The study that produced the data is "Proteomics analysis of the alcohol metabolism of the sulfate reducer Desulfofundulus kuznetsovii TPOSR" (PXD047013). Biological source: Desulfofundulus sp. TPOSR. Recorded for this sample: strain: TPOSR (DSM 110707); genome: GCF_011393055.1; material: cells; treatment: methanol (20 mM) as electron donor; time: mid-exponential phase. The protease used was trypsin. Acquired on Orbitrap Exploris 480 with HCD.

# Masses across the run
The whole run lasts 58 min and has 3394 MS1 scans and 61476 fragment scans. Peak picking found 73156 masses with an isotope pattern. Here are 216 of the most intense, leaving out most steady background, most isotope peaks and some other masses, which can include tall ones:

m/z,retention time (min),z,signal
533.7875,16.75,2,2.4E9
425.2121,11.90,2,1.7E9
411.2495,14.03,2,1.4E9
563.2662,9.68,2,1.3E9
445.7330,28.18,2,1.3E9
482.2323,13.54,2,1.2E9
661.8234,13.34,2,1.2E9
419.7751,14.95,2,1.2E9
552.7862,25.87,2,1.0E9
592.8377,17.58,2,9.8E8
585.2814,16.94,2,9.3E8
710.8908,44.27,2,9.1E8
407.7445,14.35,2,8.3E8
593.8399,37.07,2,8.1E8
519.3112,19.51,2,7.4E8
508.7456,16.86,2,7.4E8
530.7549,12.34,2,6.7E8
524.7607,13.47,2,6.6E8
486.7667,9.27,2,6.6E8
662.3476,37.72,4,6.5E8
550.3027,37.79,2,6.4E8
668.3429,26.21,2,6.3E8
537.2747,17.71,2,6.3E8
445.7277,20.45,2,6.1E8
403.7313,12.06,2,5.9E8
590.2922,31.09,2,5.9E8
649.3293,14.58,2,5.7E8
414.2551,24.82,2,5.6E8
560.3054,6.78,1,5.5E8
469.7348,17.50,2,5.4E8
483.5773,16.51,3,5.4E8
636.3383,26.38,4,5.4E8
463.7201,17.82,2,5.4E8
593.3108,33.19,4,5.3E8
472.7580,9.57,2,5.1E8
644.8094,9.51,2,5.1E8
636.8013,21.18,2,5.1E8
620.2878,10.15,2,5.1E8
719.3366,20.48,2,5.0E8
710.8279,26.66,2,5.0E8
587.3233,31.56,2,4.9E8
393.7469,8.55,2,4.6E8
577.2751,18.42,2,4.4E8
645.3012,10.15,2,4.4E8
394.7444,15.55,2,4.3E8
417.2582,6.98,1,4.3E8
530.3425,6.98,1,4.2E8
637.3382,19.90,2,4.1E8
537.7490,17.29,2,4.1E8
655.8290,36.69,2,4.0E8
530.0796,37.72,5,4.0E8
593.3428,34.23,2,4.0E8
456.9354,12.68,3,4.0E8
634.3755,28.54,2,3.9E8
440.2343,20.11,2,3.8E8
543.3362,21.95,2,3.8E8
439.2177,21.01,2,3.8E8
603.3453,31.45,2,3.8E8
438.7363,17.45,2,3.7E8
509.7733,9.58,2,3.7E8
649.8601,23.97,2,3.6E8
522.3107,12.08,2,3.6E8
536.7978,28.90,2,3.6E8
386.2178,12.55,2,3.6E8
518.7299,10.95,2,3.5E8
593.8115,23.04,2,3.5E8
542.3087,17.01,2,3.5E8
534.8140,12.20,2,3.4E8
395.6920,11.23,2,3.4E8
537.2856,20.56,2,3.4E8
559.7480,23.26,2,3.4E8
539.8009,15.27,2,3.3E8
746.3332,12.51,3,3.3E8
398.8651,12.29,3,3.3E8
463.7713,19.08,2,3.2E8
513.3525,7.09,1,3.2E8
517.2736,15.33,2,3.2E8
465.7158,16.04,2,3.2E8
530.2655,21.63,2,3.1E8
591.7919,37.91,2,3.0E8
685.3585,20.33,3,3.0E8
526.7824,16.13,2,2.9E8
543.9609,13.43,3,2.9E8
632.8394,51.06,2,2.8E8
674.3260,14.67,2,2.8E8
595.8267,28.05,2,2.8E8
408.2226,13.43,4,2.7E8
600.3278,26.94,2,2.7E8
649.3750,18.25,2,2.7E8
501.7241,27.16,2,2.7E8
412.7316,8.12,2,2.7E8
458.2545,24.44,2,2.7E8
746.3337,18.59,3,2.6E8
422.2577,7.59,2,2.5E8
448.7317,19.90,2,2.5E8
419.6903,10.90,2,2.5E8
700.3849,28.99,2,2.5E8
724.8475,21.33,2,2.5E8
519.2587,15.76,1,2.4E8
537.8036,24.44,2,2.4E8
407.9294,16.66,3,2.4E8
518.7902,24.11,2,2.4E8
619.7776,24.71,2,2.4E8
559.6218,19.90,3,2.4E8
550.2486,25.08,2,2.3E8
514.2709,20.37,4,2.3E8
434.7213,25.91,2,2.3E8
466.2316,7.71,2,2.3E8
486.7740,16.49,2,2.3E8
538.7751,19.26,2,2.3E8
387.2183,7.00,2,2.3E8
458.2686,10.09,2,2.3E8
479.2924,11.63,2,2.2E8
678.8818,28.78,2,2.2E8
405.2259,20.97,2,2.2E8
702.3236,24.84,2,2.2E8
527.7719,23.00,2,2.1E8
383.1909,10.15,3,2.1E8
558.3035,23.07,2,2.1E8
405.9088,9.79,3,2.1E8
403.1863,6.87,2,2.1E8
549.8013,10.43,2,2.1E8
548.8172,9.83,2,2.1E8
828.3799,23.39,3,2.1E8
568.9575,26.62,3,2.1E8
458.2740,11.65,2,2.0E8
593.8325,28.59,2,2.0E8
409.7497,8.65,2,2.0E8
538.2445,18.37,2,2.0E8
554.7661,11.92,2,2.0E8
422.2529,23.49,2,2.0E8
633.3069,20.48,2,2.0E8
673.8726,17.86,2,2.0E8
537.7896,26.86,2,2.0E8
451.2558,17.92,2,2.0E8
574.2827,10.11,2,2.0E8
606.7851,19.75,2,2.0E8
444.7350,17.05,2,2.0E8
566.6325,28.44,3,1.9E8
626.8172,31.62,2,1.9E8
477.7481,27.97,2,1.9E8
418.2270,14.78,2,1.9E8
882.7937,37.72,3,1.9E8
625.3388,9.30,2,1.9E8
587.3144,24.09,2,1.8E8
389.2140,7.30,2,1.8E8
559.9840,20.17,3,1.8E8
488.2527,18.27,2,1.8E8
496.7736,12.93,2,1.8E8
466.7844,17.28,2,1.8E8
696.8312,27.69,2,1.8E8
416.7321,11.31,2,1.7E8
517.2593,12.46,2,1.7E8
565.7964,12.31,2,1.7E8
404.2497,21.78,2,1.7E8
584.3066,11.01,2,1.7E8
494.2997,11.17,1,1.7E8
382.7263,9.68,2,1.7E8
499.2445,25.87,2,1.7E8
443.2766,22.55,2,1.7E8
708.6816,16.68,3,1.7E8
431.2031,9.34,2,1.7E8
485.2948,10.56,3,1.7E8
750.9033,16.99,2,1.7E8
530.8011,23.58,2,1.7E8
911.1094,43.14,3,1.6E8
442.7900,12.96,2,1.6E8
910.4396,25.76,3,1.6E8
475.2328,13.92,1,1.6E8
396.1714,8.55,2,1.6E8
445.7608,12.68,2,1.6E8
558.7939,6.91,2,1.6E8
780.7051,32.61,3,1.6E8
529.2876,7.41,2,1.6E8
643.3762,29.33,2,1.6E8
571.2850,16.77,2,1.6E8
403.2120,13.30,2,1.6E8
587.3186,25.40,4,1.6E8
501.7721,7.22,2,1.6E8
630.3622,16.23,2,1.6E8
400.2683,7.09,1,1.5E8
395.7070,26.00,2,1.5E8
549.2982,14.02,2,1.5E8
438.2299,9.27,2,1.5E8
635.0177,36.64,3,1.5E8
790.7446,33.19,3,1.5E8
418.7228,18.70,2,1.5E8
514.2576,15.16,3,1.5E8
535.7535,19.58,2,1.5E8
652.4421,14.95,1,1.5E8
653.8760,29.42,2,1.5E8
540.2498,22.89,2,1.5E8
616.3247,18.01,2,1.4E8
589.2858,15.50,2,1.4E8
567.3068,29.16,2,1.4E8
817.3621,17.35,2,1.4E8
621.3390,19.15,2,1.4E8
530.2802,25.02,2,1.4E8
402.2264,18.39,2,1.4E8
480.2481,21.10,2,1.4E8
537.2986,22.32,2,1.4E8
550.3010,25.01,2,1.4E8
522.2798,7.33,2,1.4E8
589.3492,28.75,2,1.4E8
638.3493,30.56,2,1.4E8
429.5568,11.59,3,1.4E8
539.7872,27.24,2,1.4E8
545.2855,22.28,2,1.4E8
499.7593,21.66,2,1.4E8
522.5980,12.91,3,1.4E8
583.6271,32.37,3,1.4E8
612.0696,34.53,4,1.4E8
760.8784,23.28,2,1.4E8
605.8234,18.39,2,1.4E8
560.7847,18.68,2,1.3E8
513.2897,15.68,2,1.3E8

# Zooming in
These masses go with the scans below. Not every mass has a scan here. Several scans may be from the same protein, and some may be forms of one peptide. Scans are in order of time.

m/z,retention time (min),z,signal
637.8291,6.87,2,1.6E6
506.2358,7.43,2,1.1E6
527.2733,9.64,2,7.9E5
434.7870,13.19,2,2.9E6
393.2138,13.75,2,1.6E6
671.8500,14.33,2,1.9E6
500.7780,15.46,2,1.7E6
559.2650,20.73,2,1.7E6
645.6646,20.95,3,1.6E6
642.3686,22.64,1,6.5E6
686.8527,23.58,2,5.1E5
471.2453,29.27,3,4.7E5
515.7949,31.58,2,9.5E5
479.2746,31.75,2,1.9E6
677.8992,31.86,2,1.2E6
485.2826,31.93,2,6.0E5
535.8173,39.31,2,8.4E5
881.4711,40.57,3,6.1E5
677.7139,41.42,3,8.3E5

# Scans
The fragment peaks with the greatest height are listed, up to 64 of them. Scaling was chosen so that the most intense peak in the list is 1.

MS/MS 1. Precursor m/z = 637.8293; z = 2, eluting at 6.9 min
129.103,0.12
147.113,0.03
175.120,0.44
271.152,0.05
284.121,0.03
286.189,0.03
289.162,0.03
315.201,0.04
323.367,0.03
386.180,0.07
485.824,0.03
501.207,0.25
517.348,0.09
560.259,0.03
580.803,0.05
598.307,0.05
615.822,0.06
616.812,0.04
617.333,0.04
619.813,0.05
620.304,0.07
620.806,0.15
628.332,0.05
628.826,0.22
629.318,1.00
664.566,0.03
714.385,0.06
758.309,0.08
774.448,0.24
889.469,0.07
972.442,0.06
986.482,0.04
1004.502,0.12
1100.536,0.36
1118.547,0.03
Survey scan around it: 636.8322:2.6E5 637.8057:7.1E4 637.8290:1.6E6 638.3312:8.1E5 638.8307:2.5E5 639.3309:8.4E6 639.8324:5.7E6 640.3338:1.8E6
Peak identities: y1 +R 175.120 | y4 +TLK 517.348 | y6 +QE 774.448 | y7 +D 889.469 | y8 +D 1004.502 | y9^2 +R 580.803 | b2 +NR 271.152 | b3 +D 386.180 | b4 +D 501.207 | b6 +QE 758.309 | b8 +TL 972.442 | b9 +K 1100.536 | y2-NH3 286.189 | p-H2O^2 628.826 | p-NH3^2 629.318
Candidates, best first:
1) NRDDQETLKR (confident)
From: MoxR-like ATPase (SAMN02745219_02810, A0A1M6K7R0, Desulfofundulus thermosubterraneus)

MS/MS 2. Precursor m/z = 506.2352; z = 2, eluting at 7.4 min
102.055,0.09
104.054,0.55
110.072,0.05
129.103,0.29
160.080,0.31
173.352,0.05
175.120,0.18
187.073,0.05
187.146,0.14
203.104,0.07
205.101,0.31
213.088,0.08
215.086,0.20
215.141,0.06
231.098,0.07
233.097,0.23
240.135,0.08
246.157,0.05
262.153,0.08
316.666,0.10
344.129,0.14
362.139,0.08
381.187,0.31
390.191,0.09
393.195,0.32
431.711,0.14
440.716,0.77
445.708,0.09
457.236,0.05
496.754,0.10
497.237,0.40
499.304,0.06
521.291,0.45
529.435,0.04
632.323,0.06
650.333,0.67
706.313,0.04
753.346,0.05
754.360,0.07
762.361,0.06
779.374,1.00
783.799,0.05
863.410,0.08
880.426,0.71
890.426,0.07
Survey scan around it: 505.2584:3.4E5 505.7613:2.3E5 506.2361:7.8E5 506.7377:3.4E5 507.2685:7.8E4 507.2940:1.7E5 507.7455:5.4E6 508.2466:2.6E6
Peak identities: y1 +R 175.120 | y2 +S 262.153 | y3 +M 393.195 | y4 +K 521.291 | y5 +E 650.333 | y6 +E 779.374 | y6^2 390.191 | y7 +T 880.426 | y7^2 440.716 | b2 +MT 233.097 | b3 +E 362.139 | y5-H2O 632.323 | y5-H2O^2 316.666 | y6-H2O^2 381.187 | y7-H2O^2 431.711 | b2-H2O 215.086 | b3-H2O 344.129 | a2 205.101 | p-H2O^2 497.237 | internal-TE-CO 203.104 | internal-TE-H2O 213.088 | internal-TE 231.098 | imm. E 102.055 | imm. M 104.054
Candidates, best first:
1) MTEEKMSR (confident)
From: Glycerol operon regulatory protein (GFC01_10155, A0A6N7IU44, Desulfofundulus thermobenzoicus)

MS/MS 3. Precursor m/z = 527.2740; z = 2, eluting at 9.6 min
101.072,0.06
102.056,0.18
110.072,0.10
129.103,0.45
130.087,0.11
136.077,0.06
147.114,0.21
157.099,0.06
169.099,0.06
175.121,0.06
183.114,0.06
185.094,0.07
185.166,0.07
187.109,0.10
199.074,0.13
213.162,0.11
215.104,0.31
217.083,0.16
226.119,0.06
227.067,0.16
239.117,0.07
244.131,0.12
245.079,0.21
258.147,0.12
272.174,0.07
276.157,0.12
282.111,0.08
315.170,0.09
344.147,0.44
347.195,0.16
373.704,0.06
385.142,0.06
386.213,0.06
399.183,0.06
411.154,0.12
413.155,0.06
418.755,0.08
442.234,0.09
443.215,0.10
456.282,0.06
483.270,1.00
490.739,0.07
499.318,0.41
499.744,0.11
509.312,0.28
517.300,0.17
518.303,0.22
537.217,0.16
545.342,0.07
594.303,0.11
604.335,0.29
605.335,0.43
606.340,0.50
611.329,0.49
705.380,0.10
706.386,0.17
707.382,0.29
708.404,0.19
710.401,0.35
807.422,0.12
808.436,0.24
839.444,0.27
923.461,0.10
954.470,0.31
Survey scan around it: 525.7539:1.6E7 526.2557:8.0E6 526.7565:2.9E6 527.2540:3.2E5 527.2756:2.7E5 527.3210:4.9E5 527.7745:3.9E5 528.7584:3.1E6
Peak identities: y1 +R 175.121 | y2 +P 272.174 | y3 +N 386.213 | y4 +P 483.270 | y5 +Q 611.329 | y6 +V 710.401 | y7 +E 839.444 | y8 +D 954.470 | b2 +VD 215.104 | b3 +E 344.147 | b4 +V 443.215 | y5-NH3 594.303 | a2 187.109 | imm. Q 101.072 | imm. E 102.056
Candidates, best first:
1) VDEVQPNPR (confident)
From: Chromosome partitioning protein, ParB family (SAMN02745219_00801, A0A1M6D2E4, Desulfofundulus thermosubterraneus)

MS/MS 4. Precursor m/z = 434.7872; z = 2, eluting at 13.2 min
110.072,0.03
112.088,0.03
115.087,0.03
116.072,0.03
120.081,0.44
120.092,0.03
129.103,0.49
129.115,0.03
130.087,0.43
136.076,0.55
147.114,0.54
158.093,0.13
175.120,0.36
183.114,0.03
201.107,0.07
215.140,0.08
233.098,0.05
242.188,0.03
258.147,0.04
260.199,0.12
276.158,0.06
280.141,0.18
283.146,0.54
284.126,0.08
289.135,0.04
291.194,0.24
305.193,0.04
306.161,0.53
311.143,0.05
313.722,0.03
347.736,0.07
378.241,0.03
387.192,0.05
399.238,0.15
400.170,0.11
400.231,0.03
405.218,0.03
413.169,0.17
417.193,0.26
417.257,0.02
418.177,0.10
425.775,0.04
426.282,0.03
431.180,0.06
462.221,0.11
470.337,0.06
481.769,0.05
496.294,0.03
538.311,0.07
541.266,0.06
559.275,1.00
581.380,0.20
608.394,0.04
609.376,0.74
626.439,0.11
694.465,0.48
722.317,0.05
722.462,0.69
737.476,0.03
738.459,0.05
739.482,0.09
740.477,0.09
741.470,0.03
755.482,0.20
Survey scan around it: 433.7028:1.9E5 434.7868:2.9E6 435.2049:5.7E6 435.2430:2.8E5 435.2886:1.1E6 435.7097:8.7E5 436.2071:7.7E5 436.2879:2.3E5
Peak identities: y1 +K 147.114 | y2 +L 260.199 | y4 +PL 470.337 | y5 +R 626.439 | y5^2 313.722 | y6 +E 755.482 | y6^2 378.241 | b3 +LER 399.238 | b4 +P 496.294 | b5 +L 609.376 | b5^2 305.193 | b6 +L 722.462 | y1-H2O 129.103 | y1-NH3 130.087 | y2-H2O 242.188 | y6-H2O 737.476 | y6-NH3 738.459 | a2 215.140 | a5 581.380 | a6 694.465 | imm. R-NH3 112.088 | imm. R 129.115
Candidates, best first:
1) LERPLLK (confident)
From: MoxR-like ATPase (SAMN02745219_02810, A0A1M6K7R0, Desulfofundulus thermosubterraneus)

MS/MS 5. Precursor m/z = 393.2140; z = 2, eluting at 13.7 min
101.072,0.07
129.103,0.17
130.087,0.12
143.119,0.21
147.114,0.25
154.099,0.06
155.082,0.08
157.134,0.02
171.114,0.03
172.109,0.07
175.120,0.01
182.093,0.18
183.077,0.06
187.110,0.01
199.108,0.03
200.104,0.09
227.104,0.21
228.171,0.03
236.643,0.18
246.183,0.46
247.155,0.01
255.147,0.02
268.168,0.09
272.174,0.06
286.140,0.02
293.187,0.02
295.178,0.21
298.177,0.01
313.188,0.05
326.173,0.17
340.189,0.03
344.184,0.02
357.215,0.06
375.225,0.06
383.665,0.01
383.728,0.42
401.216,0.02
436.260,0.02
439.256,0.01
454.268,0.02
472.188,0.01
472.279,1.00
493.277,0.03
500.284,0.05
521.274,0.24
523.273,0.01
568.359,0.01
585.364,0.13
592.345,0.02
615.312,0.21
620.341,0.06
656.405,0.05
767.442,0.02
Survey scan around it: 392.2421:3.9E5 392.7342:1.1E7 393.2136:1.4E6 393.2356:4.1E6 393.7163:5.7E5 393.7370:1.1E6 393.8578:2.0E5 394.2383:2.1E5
Peak identities: y1 +R 175.120 | y2 +P 272.174 | y3 +E 401.216 | y4 +V 500.284 | y5 +D 615.312 | b2 +GI 171.114 | b3 +D 286.140 | y2-NH3 255.147 | a2 143.119
Candidates, best first:
1) GIDVEPR (probable)
From: Uncharacterized protein YPO0396 (SAMN02745219_02383, A0A1M6INZ1, Desulfofundulus thermosubterraneus)

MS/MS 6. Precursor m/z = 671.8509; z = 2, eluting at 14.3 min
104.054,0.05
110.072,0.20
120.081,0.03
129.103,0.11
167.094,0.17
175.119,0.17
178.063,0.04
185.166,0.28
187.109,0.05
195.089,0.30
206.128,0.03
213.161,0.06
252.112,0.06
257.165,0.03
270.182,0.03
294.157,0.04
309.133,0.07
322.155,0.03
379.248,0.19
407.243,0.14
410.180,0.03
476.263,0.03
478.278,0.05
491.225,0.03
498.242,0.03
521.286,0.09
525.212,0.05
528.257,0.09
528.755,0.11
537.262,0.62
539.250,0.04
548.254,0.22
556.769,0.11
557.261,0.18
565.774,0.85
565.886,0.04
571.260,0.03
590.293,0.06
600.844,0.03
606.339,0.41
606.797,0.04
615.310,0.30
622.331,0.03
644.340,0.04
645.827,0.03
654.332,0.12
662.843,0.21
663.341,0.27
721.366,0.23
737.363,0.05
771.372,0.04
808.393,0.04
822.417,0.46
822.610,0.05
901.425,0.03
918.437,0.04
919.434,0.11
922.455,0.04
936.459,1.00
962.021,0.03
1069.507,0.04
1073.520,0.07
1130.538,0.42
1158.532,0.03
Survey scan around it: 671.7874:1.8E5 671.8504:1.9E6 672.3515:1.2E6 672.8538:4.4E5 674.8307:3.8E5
Peak identities: y1 +R 175.119 | y4 +GFV 478.278 | y6 +GA 606.339 | y7 +D 721.366 | y8 +T 822.417 | y9 +N 936.459 | y10 +H 1073.520 | y10^2 537.262 | y11 +G 1130.538 | y11^2 565.774 | y12^2 +V 615.310 | b2 +LV 213.161 | b3 +G 270.182 | b4 +H 407.243 | b5 +N 521.286 | b6 +T 622.331 | b7 +D 737.363 | b11 1069.507 | y2-NH3 257.165 | y9-NH3 919.434 | y10-H2O^2 528.257 | y10-NH3^2 528.755 | y11-H2O^2 556.769 | y11-NH3^2 557.261 | y12-NH3^2 606.797 | a2 185.166 | a4 379.248 | p-H2O^2 662.843 | p-NH3^2 663.341 | internal-GH-CO 167.094 | internal-GH 195.089 | internal-HN 252.112 | internal-VGH 294.157 | internal-GHN 309.133 | internal-GHNT 410.180 | imm. H 110.072 | imm. F 120.081
Candidates, best first:
1) LVGHNTDGAGFVR (confident)
From: Shikimate dehydrogenase (NADP(+)) (aroE, A0A1M6GF23, Desulfofundulus thermosubterraneus)

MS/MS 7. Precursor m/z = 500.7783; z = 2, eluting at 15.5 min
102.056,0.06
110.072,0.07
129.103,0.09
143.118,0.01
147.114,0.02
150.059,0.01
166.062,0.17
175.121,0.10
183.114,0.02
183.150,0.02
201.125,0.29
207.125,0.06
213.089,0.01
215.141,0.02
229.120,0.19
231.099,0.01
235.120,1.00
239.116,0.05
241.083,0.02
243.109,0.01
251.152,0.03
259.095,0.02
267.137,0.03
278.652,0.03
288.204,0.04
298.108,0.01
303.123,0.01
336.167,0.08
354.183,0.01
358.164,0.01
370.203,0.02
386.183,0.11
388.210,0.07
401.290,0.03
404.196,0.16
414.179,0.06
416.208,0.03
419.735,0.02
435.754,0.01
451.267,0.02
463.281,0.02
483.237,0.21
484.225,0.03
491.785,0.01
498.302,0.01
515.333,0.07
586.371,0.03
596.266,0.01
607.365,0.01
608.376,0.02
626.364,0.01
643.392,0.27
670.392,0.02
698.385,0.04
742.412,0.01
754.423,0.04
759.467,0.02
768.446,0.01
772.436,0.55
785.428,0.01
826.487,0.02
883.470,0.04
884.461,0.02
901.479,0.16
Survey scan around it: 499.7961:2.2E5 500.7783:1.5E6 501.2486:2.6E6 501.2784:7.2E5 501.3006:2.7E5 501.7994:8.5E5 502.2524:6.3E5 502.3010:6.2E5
Peak identities: y1 +R 175.121 | y2 +I 288.204 | y3 +I 401.290 | y4 +N 515.333 | y5 +A 586.371 | y6 +G 643.392 | y7 +E 772.436 | y8 +E 901.479 | b2 +VE 229.120 | b3 +E 358.164 | y4-NH3 498.302 | y6-NH3 626.364 | y7-H2O 754.423 | y8-H2O 883.470 | y8-NH3 884.461 | a2 201.125 | internal-GAN 243.109 | imm. E 102.056
Candidates, best first:
1) VEEGANIIR (confident)
From: Pyridoxal phosphate homeostasis protein (SAMN02745219_00665, A0A1M6CFQ8, Desulfofundulus thermosubterraneus)

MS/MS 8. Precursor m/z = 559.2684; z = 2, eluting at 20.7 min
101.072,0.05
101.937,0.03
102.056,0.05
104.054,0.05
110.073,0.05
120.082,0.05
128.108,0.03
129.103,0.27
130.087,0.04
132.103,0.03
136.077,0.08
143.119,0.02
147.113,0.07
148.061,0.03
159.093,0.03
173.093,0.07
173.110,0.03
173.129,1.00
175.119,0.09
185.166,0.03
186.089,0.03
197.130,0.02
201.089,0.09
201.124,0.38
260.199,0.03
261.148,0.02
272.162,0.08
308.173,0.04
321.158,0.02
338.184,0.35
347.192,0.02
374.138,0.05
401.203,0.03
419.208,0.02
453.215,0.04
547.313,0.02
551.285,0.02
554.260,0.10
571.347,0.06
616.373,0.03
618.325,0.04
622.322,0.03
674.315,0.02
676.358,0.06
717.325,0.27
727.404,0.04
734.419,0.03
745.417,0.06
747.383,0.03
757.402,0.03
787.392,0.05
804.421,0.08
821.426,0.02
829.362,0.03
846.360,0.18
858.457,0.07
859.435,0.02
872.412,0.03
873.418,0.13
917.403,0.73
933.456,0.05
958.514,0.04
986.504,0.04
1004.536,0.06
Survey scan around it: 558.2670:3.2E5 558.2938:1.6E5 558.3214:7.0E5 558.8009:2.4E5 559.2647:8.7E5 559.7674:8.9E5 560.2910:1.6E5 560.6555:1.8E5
Peak identities: y1 +R 175.119 | y2 +Y 338.184 | y3 +D 453.215 | y4 +T 554.260 | y5 +Y 717.325 | y6 +E 846.360 | y7 +A 917.403 | b2 +SI 201.124 | b3 +A 272.162 | b4 +E 401.203 | y2-NH3 321.158 | a2 173.129 | internal-AE-CO 173.093 | internal-AE 201.089 | imm. E 102.056 | imm. Y 136.077
Candidates, best first:
1) SIAEYTDYR (probable)
From: Uncharacterized protein YPO0396 (SAMN02745219_02383, A0A1M6INZ1, Desulfofundulus thermosubterraneus)

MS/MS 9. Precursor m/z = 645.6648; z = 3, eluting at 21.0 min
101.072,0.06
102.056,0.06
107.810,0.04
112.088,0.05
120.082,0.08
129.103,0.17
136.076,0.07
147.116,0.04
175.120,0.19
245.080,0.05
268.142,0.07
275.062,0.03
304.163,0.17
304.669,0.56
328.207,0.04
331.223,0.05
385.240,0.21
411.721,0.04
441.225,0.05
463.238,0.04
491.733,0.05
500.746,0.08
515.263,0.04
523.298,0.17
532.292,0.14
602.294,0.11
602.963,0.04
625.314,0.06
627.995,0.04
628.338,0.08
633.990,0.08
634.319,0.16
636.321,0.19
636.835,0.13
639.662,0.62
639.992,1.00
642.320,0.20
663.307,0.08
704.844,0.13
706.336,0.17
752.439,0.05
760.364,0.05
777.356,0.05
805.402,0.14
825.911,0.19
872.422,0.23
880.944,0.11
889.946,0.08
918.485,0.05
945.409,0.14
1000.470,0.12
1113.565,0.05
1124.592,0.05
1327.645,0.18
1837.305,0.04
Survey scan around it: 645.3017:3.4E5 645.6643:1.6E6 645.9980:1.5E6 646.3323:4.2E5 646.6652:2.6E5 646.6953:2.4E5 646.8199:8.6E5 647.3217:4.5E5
Peak identities: y1 +R 175.120 | y2 +R 331.223 | y4^2 +NY 304.669 | y6^2 +VD 411.721 | y8^2 +QL 532.292 | y11^2 +DTE 704.844 | y13^2 +LE 825.911 | b5 642.320 | b7 +TE 872.422 | b8 +Q 1000.470 | b8^2 500.746 | b9 +L 1113.565 | b11 +VD 1327.645 | b14^2 +NYR 880.944 | y5-NH3 706.336 | y6-NH3 805.402 | y7-NH3 918.485 | y12-H2O^2 760.364 | b2-NH3 268.142 | b8-H2O^2 491.733 | a1 101.072 | p-H2O^3 639.662 | p-NH3^3 639.992 | internal-ED 245.080 | imm. E 102.056 | imm. R-NH3 112.088 | imm. Y 136.076
Candidates, best first:
1) QRLEDTEQLVDNYRR (confident)
From: HTH-type transcriptional regulatory protein TyrR (SAMN02745219_03249, A0A1M6LVB2, Desulfofundulus thermosubterraneus)

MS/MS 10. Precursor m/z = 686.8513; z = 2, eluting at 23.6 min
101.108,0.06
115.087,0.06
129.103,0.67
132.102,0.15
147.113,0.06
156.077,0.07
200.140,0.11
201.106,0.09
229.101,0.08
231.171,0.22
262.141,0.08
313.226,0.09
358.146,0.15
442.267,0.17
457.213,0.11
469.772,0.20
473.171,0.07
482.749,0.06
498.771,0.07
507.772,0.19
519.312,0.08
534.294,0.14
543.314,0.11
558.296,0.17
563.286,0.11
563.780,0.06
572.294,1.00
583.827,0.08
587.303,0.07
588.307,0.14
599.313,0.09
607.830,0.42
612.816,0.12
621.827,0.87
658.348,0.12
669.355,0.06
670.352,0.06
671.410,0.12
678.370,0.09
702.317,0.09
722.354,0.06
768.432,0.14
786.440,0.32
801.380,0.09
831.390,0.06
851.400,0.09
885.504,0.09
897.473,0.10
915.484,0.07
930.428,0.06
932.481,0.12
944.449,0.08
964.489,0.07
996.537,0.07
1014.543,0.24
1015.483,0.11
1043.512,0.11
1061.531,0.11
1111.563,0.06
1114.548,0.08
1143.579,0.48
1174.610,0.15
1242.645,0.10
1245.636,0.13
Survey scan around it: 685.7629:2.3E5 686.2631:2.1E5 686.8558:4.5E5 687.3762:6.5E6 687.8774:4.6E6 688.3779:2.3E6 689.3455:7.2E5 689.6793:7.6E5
Peak identities: y1 +K 147.113 | y2 +D 262.141 | b6 722.354 | b7 +E 851.400 | b8 +L 964.489 | b8^2 482.749 | b9 +F 1111.563 | y1-H2O 129.103 | y8-H2O 932.481 | y9-H2O 1061.531 | imm. K 101.108
Candidates, best first:
1) HREALDELFDK (probable)
From: Uncharacterized protein YPO0396 (SAMN02745219_02383, A0A1M6INZ1, Desulfofundulus thermosubterraneus)

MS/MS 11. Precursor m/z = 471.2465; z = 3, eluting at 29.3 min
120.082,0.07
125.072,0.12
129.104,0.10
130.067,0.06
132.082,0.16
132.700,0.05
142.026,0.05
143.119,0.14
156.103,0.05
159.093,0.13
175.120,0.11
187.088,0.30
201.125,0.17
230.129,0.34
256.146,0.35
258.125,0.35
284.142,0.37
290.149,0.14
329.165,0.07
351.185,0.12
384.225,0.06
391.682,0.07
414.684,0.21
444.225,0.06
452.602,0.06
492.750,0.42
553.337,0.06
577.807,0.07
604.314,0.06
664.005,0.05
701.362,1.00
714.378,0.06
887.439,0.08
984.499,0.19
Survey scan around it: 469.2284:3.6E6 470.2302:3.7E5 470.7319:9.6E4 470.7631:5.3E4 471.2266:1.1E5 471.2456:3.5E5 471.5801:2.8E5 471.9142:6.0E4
Peak identities: y1 +R 175.120 | y2 +D 290.149 | y5 +AKD 604.314 | y6 +P 701.362 | y6^2 351.185 | y7 +W 887.439 | y7^2 444.225 | y8 +P 984.499 | y8^2 492.750 | y10^2 +AV 577.807 | b2 +AW 258.125 | b3 +A 329.165 | a2 230.129 | internal-PW-CO 256.146 | internal-PW 284.142 | imm. W 159.093
Candidates, best first:
1) AWAVPWPAKDDR (confident)
From: Shikimate dehydrogenase (NADP(+)) (aroE, A0A1M6GF23, Desulfofundulus thermosubterraneus)

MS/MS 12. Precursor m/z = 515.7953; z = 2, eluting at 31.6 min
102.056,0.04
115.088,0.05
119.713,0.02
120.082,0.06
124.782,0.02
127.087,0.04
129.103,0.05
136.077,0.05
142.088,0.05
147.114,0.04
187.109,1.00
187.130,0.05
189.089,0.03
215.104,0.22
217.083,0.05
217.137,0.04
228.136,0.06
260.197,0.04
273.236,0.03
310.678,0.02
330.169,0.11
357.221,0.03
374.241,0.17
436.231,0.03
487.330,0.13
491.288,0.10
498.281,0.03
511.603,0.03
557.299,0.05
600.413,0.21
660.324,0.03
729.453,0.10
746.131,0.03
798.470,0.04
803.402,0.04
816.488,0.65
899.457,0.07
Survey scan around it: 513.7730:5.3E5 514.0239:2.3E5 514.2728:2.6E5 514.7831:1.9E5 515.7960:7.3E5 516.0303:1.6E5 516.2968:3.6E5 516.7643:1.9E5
Peak identities: y1 +K 147.114 | y2 +L 260.197 | y3 +N 374.241 | y4 +I 487.330 | y5 +L 600.413 | y6 +E 729.453 | y7 +S 816.488 | b2 +DV 215.104 | y1-H2O 129.103 | y3-NH3 357.221 | y7-H2O 798.470 | a2 187.109 | internal-SE-CO 189.089 | internal-SE 217.083 | internal-IN 228.136 | internal-SEL 330.169 | imm. E 102.056
Candidates, best first:
1) DVSELINLK (confident)
From: HTH-type transcriptional regulatory protein TyrR (SAMN02745219_03249, A0A1M6LVB2, Desulfofundulus thermosubterraneus)

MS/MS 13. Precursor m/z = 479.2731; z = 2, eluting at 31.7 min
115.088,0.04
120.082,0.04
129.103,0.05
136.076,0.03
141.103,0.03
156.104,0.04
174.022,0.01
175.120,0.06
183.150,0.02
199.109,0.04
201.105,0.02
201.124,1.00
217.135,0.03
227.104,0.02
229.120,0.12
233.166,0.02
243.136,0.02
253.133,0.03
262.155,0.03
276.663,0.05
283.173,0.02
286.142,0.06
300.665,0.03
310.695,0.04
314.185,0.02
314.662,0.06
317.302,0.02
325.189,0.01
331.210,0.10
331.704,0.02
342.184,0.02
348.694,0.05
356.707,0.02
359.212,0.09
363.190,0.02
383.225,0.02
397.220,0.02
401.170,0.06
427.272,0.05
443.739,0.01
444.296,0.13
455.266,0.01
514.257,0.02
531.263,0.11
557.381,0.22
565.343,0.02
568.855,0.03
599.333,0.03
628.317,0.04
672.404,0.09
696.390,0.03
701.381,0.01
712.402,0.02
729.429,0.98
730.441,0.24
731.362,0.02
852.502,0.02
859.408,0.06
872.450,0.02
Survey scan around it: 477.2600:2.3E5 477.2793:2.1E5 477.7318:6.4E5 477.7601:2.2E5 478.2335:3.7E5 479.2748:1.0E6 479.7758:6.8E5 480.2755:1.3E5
Peak identities: y1 +R 175.120 | y3 +GV 331.210 | y4 +I 444.296 | y5 +I 557.381 | y6 +D 672.404 | y7 +G 729.429 | b2 +DI 229.120 | b3 +G 286.142 | b4 +D 401.170 | b5 +I 514.257 | y3-NH3 314.185 | y4-NH3 427.272 | y7-NH3 712.402 | y7-NH3^2 356.707 | a2 201.124
Candidates, best first:
1) DIGDIIGVR (confident)
From: Lysine--tRNA ligase (lysS, A0A1M6JXT7, Desulfofundulus thermosubterraneus)

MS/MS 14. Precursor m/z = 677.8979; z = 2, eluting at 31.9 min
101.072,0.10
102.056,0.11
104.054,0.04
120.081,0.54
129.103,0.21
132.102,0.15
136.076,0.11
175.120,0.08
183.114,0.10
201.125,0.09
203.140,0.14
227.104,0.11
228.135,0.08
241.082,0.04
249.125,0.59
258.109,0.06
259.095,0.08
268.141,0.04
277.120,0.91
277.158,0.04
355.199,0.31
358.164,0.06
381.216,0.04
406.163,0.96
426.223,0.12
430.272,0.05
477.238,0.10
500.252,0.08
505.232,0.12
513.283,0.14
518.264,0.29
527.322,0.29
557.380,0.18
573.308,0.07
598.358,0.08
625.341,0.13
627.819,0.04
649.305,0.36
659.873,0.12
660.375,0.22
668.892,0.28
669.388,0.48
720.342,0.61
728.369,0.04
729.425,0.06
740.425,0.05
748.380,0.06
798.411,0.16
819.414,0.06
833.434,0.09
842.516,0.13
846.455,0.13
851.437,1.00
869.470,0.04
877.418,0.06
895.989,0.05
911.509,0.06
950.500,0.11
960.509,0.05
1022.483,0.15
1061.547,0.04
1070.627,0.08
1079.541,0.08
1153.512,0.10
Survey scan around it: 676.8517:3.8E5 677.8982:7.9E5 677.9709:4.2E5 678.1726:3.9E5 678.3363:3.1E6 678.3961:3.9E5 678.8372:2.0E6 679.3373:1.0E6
Compared with scan 13, this peptide measures about 397.25 Da heavier. Shared peaks include scan 13's y1, y5 and y7. Moved by the same mass: scan 13's b4 to 798.411 (b7 here), b5 to 911.509 (b8 here).
Peak identities: y1 +R 175.120 | y5 557.380 | y7 +GD 729.425 | y8 +I 842.516 | y10 +LD 1070.627 | b4 513.283 | b7 +IGD 798.411 | b8 +I 911.509 | b2-NH3 268.141 | a1 101.072 | p-H2O^2 668.892 | p-NH3^2 669.388
Candidates, best first:
1) QRLDIGDIIGVR (likely)
From: Lysine--tRNA ligase (lysS, A0A1M6JXT7, Desulfofundulus thermosubterraneus), if the peptide is right

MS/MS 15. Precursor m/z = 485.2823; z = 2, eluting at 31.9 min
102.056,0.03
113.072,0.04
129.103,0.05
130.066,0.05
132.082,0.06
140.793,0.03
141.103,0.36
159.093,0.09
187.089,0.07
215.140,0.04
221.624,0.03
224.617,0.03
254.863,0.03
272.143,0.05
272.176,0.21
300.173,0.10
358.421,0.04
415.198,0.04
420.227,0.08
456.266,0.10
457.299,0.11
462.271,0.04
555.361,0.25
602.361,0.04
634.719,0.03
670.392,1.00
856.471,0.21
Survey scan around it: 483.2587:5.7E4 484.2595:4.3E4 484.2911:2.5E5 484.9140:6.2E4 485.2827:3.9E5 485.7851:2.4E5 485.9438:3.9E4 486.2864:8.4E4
Peak identities: y2 +PV 215.140 | y5 +ALR 555.361 | y6 +D 670.392 | y7 +W 856.471 | b2 +LW 300.173 | b3 +D 415.198 | y7-NH3^2 420.227 | a2 272.176 | imm. W 159.093
Candidates, best first:
1) LWDALRPV (confident)
From: Sporulation-control protein (SAMN02745219_00690, A0A1M6CIJ0, Desulfofundulus thermosubterraneus)

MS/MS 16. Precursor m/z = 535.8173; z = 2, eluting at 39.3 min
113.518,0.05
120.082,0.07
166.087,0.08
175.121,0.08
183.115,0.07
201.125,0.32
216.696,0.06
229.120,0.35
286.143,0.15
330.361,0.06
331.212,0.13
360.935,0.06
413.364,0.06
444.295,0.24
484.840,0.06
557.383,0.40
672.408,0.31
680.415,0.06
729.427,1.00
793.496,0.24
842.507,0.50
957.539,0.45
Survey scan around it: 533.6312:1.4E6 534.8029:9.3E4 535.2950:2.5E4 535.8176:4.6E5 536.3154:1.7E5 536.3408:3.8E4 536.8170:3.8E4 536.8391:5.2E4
Against scan 13, the neutral mass is about 113.09 Da heavier. Shared peaks include that scan's y1, y3, y4, y5, y6 and y7.
Peak identities: y1 +R 175.121 | y3 +GV 331.212 | y4 +I 444.295 | y5 +I 557.383 | y6 +D 672.408 | y7 +G 729.427 | y8 +I 842.507 | y9 +D 957.539 | b2 +LD 229.120 | a2 201.125 | internal-DIG 286.143
Candidates, best first:
1) LDIGDIIGVR (confident)
From: Lysine--tRNA ligase (lysS, A0A1M6JXT7, Desulfofundulus thermosubterraneus)

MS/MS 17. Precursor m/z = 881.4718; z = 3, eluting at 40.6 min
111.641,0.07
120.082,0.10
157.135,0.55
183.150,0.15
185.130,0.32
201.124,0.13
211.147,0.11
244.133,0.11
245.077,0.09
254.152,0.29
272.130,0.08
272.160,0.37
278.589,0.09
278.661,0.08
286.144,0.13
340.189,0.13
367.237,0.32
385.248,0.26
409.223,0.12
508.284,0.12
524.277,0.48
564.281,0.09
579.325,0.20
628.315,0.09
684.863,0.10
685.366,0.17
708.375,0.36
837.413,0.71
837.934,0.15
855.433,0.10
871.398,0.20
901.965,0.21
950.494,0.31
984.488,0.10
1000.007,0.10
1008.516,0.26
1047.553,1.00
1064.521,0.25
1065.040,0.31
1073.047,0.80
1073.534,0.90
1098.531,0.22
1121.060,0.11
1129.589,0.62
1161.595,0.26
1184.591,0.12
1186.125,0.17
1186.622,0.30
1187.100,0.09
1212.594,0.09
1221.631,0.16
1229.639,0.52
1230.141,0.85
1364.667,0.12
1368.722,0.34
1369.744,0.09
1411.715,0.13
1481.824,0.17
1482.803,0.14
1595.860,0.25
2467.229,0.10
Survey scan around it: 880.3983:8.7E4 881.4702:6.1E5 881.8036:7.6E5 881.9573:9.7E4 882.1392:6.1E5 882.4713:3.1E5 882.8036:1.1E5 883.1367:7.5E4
Peak identities: y3 +AYR 409.223 | y4 +V 508.284 | y5 +A 579.325 | y6 +E 708.375 | y7 +E 837.413 | y8 +L 950.494 | y9 +P 1047.553 | y9^2 524.277 | y10 +N 1161.595 | y14^2 837.934 | y15^2 +Q 901.965 | y17^2 +NV 1008.516 | y18^2 +E 1073.047 | y19^2 +I 1129.589 | y20^2 +L 1186.125 | y21^2 +S 1229.639 | b2 +AI 185.130 | b3 +S 272.160 | b4 +L 385.248 | b12 1368.722 | b12^2 684.863 | b13 +L 1481.824 | b14 +N 1595.860 | y17-NH3^2 1000.007 | y18-NH3^2 1064.521 | y19-NH3^2 1121.060 | b3-H2O 254.152 | b4-H2O 367.237 | a2 157.135 | internal-PL-CO 183.150 | internal-IS 201.124 | internal-PL 211.147 | internal-ED 245.077 | internal-PLE 340.189 | b12^2 isotope 685.366 | y20^2 isotope 1186.622 | y21^2 isotope 1230.141
Candidates, best first:
1) AISLIENVQREDLNPLEEAVAYR (confident)
From: Chromosome partitioning protein, ParB family (SAMN02745219_00801, A0A1M6D2E4, Desulfofundulus thermosubterraneus)

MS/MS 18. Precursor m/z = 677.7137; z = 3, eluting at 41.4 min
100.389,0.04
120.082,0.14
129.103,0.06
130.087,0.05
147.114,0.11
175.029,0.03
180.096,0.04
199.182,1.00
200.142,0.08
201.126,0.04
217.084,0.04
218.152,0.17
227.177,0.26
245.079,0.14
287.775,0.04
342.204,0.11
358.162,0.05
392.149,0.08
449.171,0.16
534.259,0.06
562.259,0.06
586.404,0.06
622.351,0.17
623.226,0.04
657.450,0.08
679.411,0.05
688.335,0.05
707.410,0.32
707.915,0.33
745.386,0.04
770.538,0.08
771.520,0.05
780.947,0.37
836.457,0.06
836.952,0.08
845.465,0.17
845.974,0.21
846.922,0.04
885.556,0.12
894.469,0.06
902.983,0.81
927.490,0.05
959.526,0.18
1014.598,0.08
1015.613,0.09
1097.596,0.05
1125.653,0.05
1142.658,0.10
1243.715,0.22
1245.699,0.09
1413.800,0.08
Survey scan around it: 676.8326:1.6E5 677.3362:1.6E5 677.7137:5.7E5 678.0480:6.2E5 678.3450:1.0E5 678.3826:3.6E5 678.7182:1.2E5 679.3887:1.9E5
Peak identities: y1 +K 147.114 | y2 +A 218.152 | y5 +RLV 586.404 | y6 +A 657.450 | y7 +I 770.538 | y8 +D 885.556 | y9 +E 1014.598 | y10 +Q 1142.658 | y11 +T 1243.715 | y11^2 622.351 | y13 +GL 1413.800 | y13^2 707.410 | y14^2 +F 780.947 | y15^2 +E 845.465 | y16^2 +D 902.983 | y17^2 +I 959.526 | b2 +LI 227.177 | b3 +D 342.204 | y1-H2O 129.103 | y1-NH3 130.087 | y2-H2O 200.142 | y2-NH3 201.126 | y15-H2O^2 836.457 | y15-NH3^2 836.952 | y16-NH3^2 894.469 | a2 199.182 | internal-DE-CO 217.084 | internal-DE 245.079 | internal-IDE 358.162 | internal-DEF 392.149 | internal-DEFG 449.171 | imm. F 120.082 | y13^2 isotope 707.915 | y15^2 isotope 845.974
Candidates, best first:
1) LIDEFGLTQEDIARLVAK (confident)
From: Chromosome partitioning protein, ParB family (SAMN02745219_00801, A0A1M6D2E4, Desulfofundulus thermosubterraneus)

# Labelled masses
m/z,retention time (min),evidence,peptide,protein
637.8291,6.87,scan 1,NRDDQETLKR,MoxR-like ATPase (A0A1M6K7R0)
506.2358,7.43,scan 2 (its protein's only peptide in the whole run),MTEEKMSR,Glycerol operon regulatory protein (A0A6N7IU44) (rests on one peptide)
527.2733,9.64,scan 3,VDEVQPNPR,"Chromosome partitioning protein, ParB family (A0A1M6D2E4)"
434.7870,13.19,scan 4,LERPLLK,MoxR-like ATPase (A0A1M6K7R0)
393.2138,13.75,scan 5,GIDVEPR,Uncharacterized protein YPO0396 (A0A1M6INZ1)
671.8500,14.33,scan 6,LVGHNTDGAGFVR,aroE
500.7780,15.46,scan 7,VEEGANIIR,Pyridoxal phosphate homeostasis protein (A0A1M6CFQ8)
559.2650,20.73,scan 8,SIAEYTDYR,Uncharacterized protein YPO0396 (A0A1M6INZ1)
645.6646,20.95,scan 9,QRLEDTEQLVDNYRR,HTH-type transcriptional regulatory protein TyrR (A0A1M6LVB2)
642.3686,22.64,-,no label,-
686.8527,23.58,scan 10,HREALDELFDK,Uncharacterized protein YPO0396 (A0A1M6INZ1)
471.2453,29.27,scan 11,AWAVPWPAKDDR,aroE
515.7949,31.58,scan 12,DVSELINLK,HTH-type transcriptional regulatory protein TyrR (A0A1M6LVB2)
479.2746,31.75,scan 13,DIGDIIGVR,lysS
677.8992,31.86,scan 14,QRLDIGDIIGVR (uncertain),"lysS, if the peptide is right"
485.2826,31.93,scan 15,LWDALRPV,Sporulation-control protein (A0A1M6CIJ0)
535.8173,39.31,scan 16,LDIGDIIGVR,lysS
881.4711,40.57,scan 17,AISLIENVQREDLNPLEEAVAYR,"Chromosome partitioning protein, ParB family (A0A1M6D2E4)"
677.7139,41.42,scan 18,LIDEFGLTQEDIARLVAK,"Chromosome partitioning protein, ParB family (A0A1M6D2E4)"

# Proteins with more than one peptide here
- Scans 1 and 4: 2 peptides of MoxR-like ATPase (SAMN02745219_02810, A0A1M6K7R0, Desulfofundulus thermosubterraneus). These scans cover residues 112-118 and 271-280 of its 313 residues.
- Scans 3, 17 and 18: 3 peptides of Chromosome partitioning protein, ParB family (SAMN02745219_00801, A0A1M6D2E4, Desulfofundulus thermosubterraneus). These scans cover residues 31-39, 110-132 and 134-151 of its 291 residues.
- Scans 5, 8 and 10: 3 peptides of Uncharacterized protein YPO0396 (SAMN02745219_02383, A0A1M6INZ1, Desulfofundulus thermosubterraneus). These scans cover residues 495-501, 957-967 and 979-987 of its 1128 residues.
- Scans 6 and 11: 2 peptides of Shikimate dehydrogenase (NADP(+)) (aroE, A0A1M6GF23, Desulfofundulus thermosubterraneus). These scans cover residues 103-115 and 179-190 of its 318 residues.
- Scans 9 and 12: 2 peptides of HTH-type transcriptional regulatory protein TyrR (SAMN02745219_03249, A0A1M6LVB2, Desulfofundulus thermosubterraneus). These scans cover residues 210-233 of its 572 residues.
- Scans 13 and 16: 2 peptides of Lysine--tRNA ligase (lysS, A0A1M6JXT7, Desulfofundulus thermosubterraneus). These scans cover residues 108-117 of its 497 residues. Scan 14 may belong here too.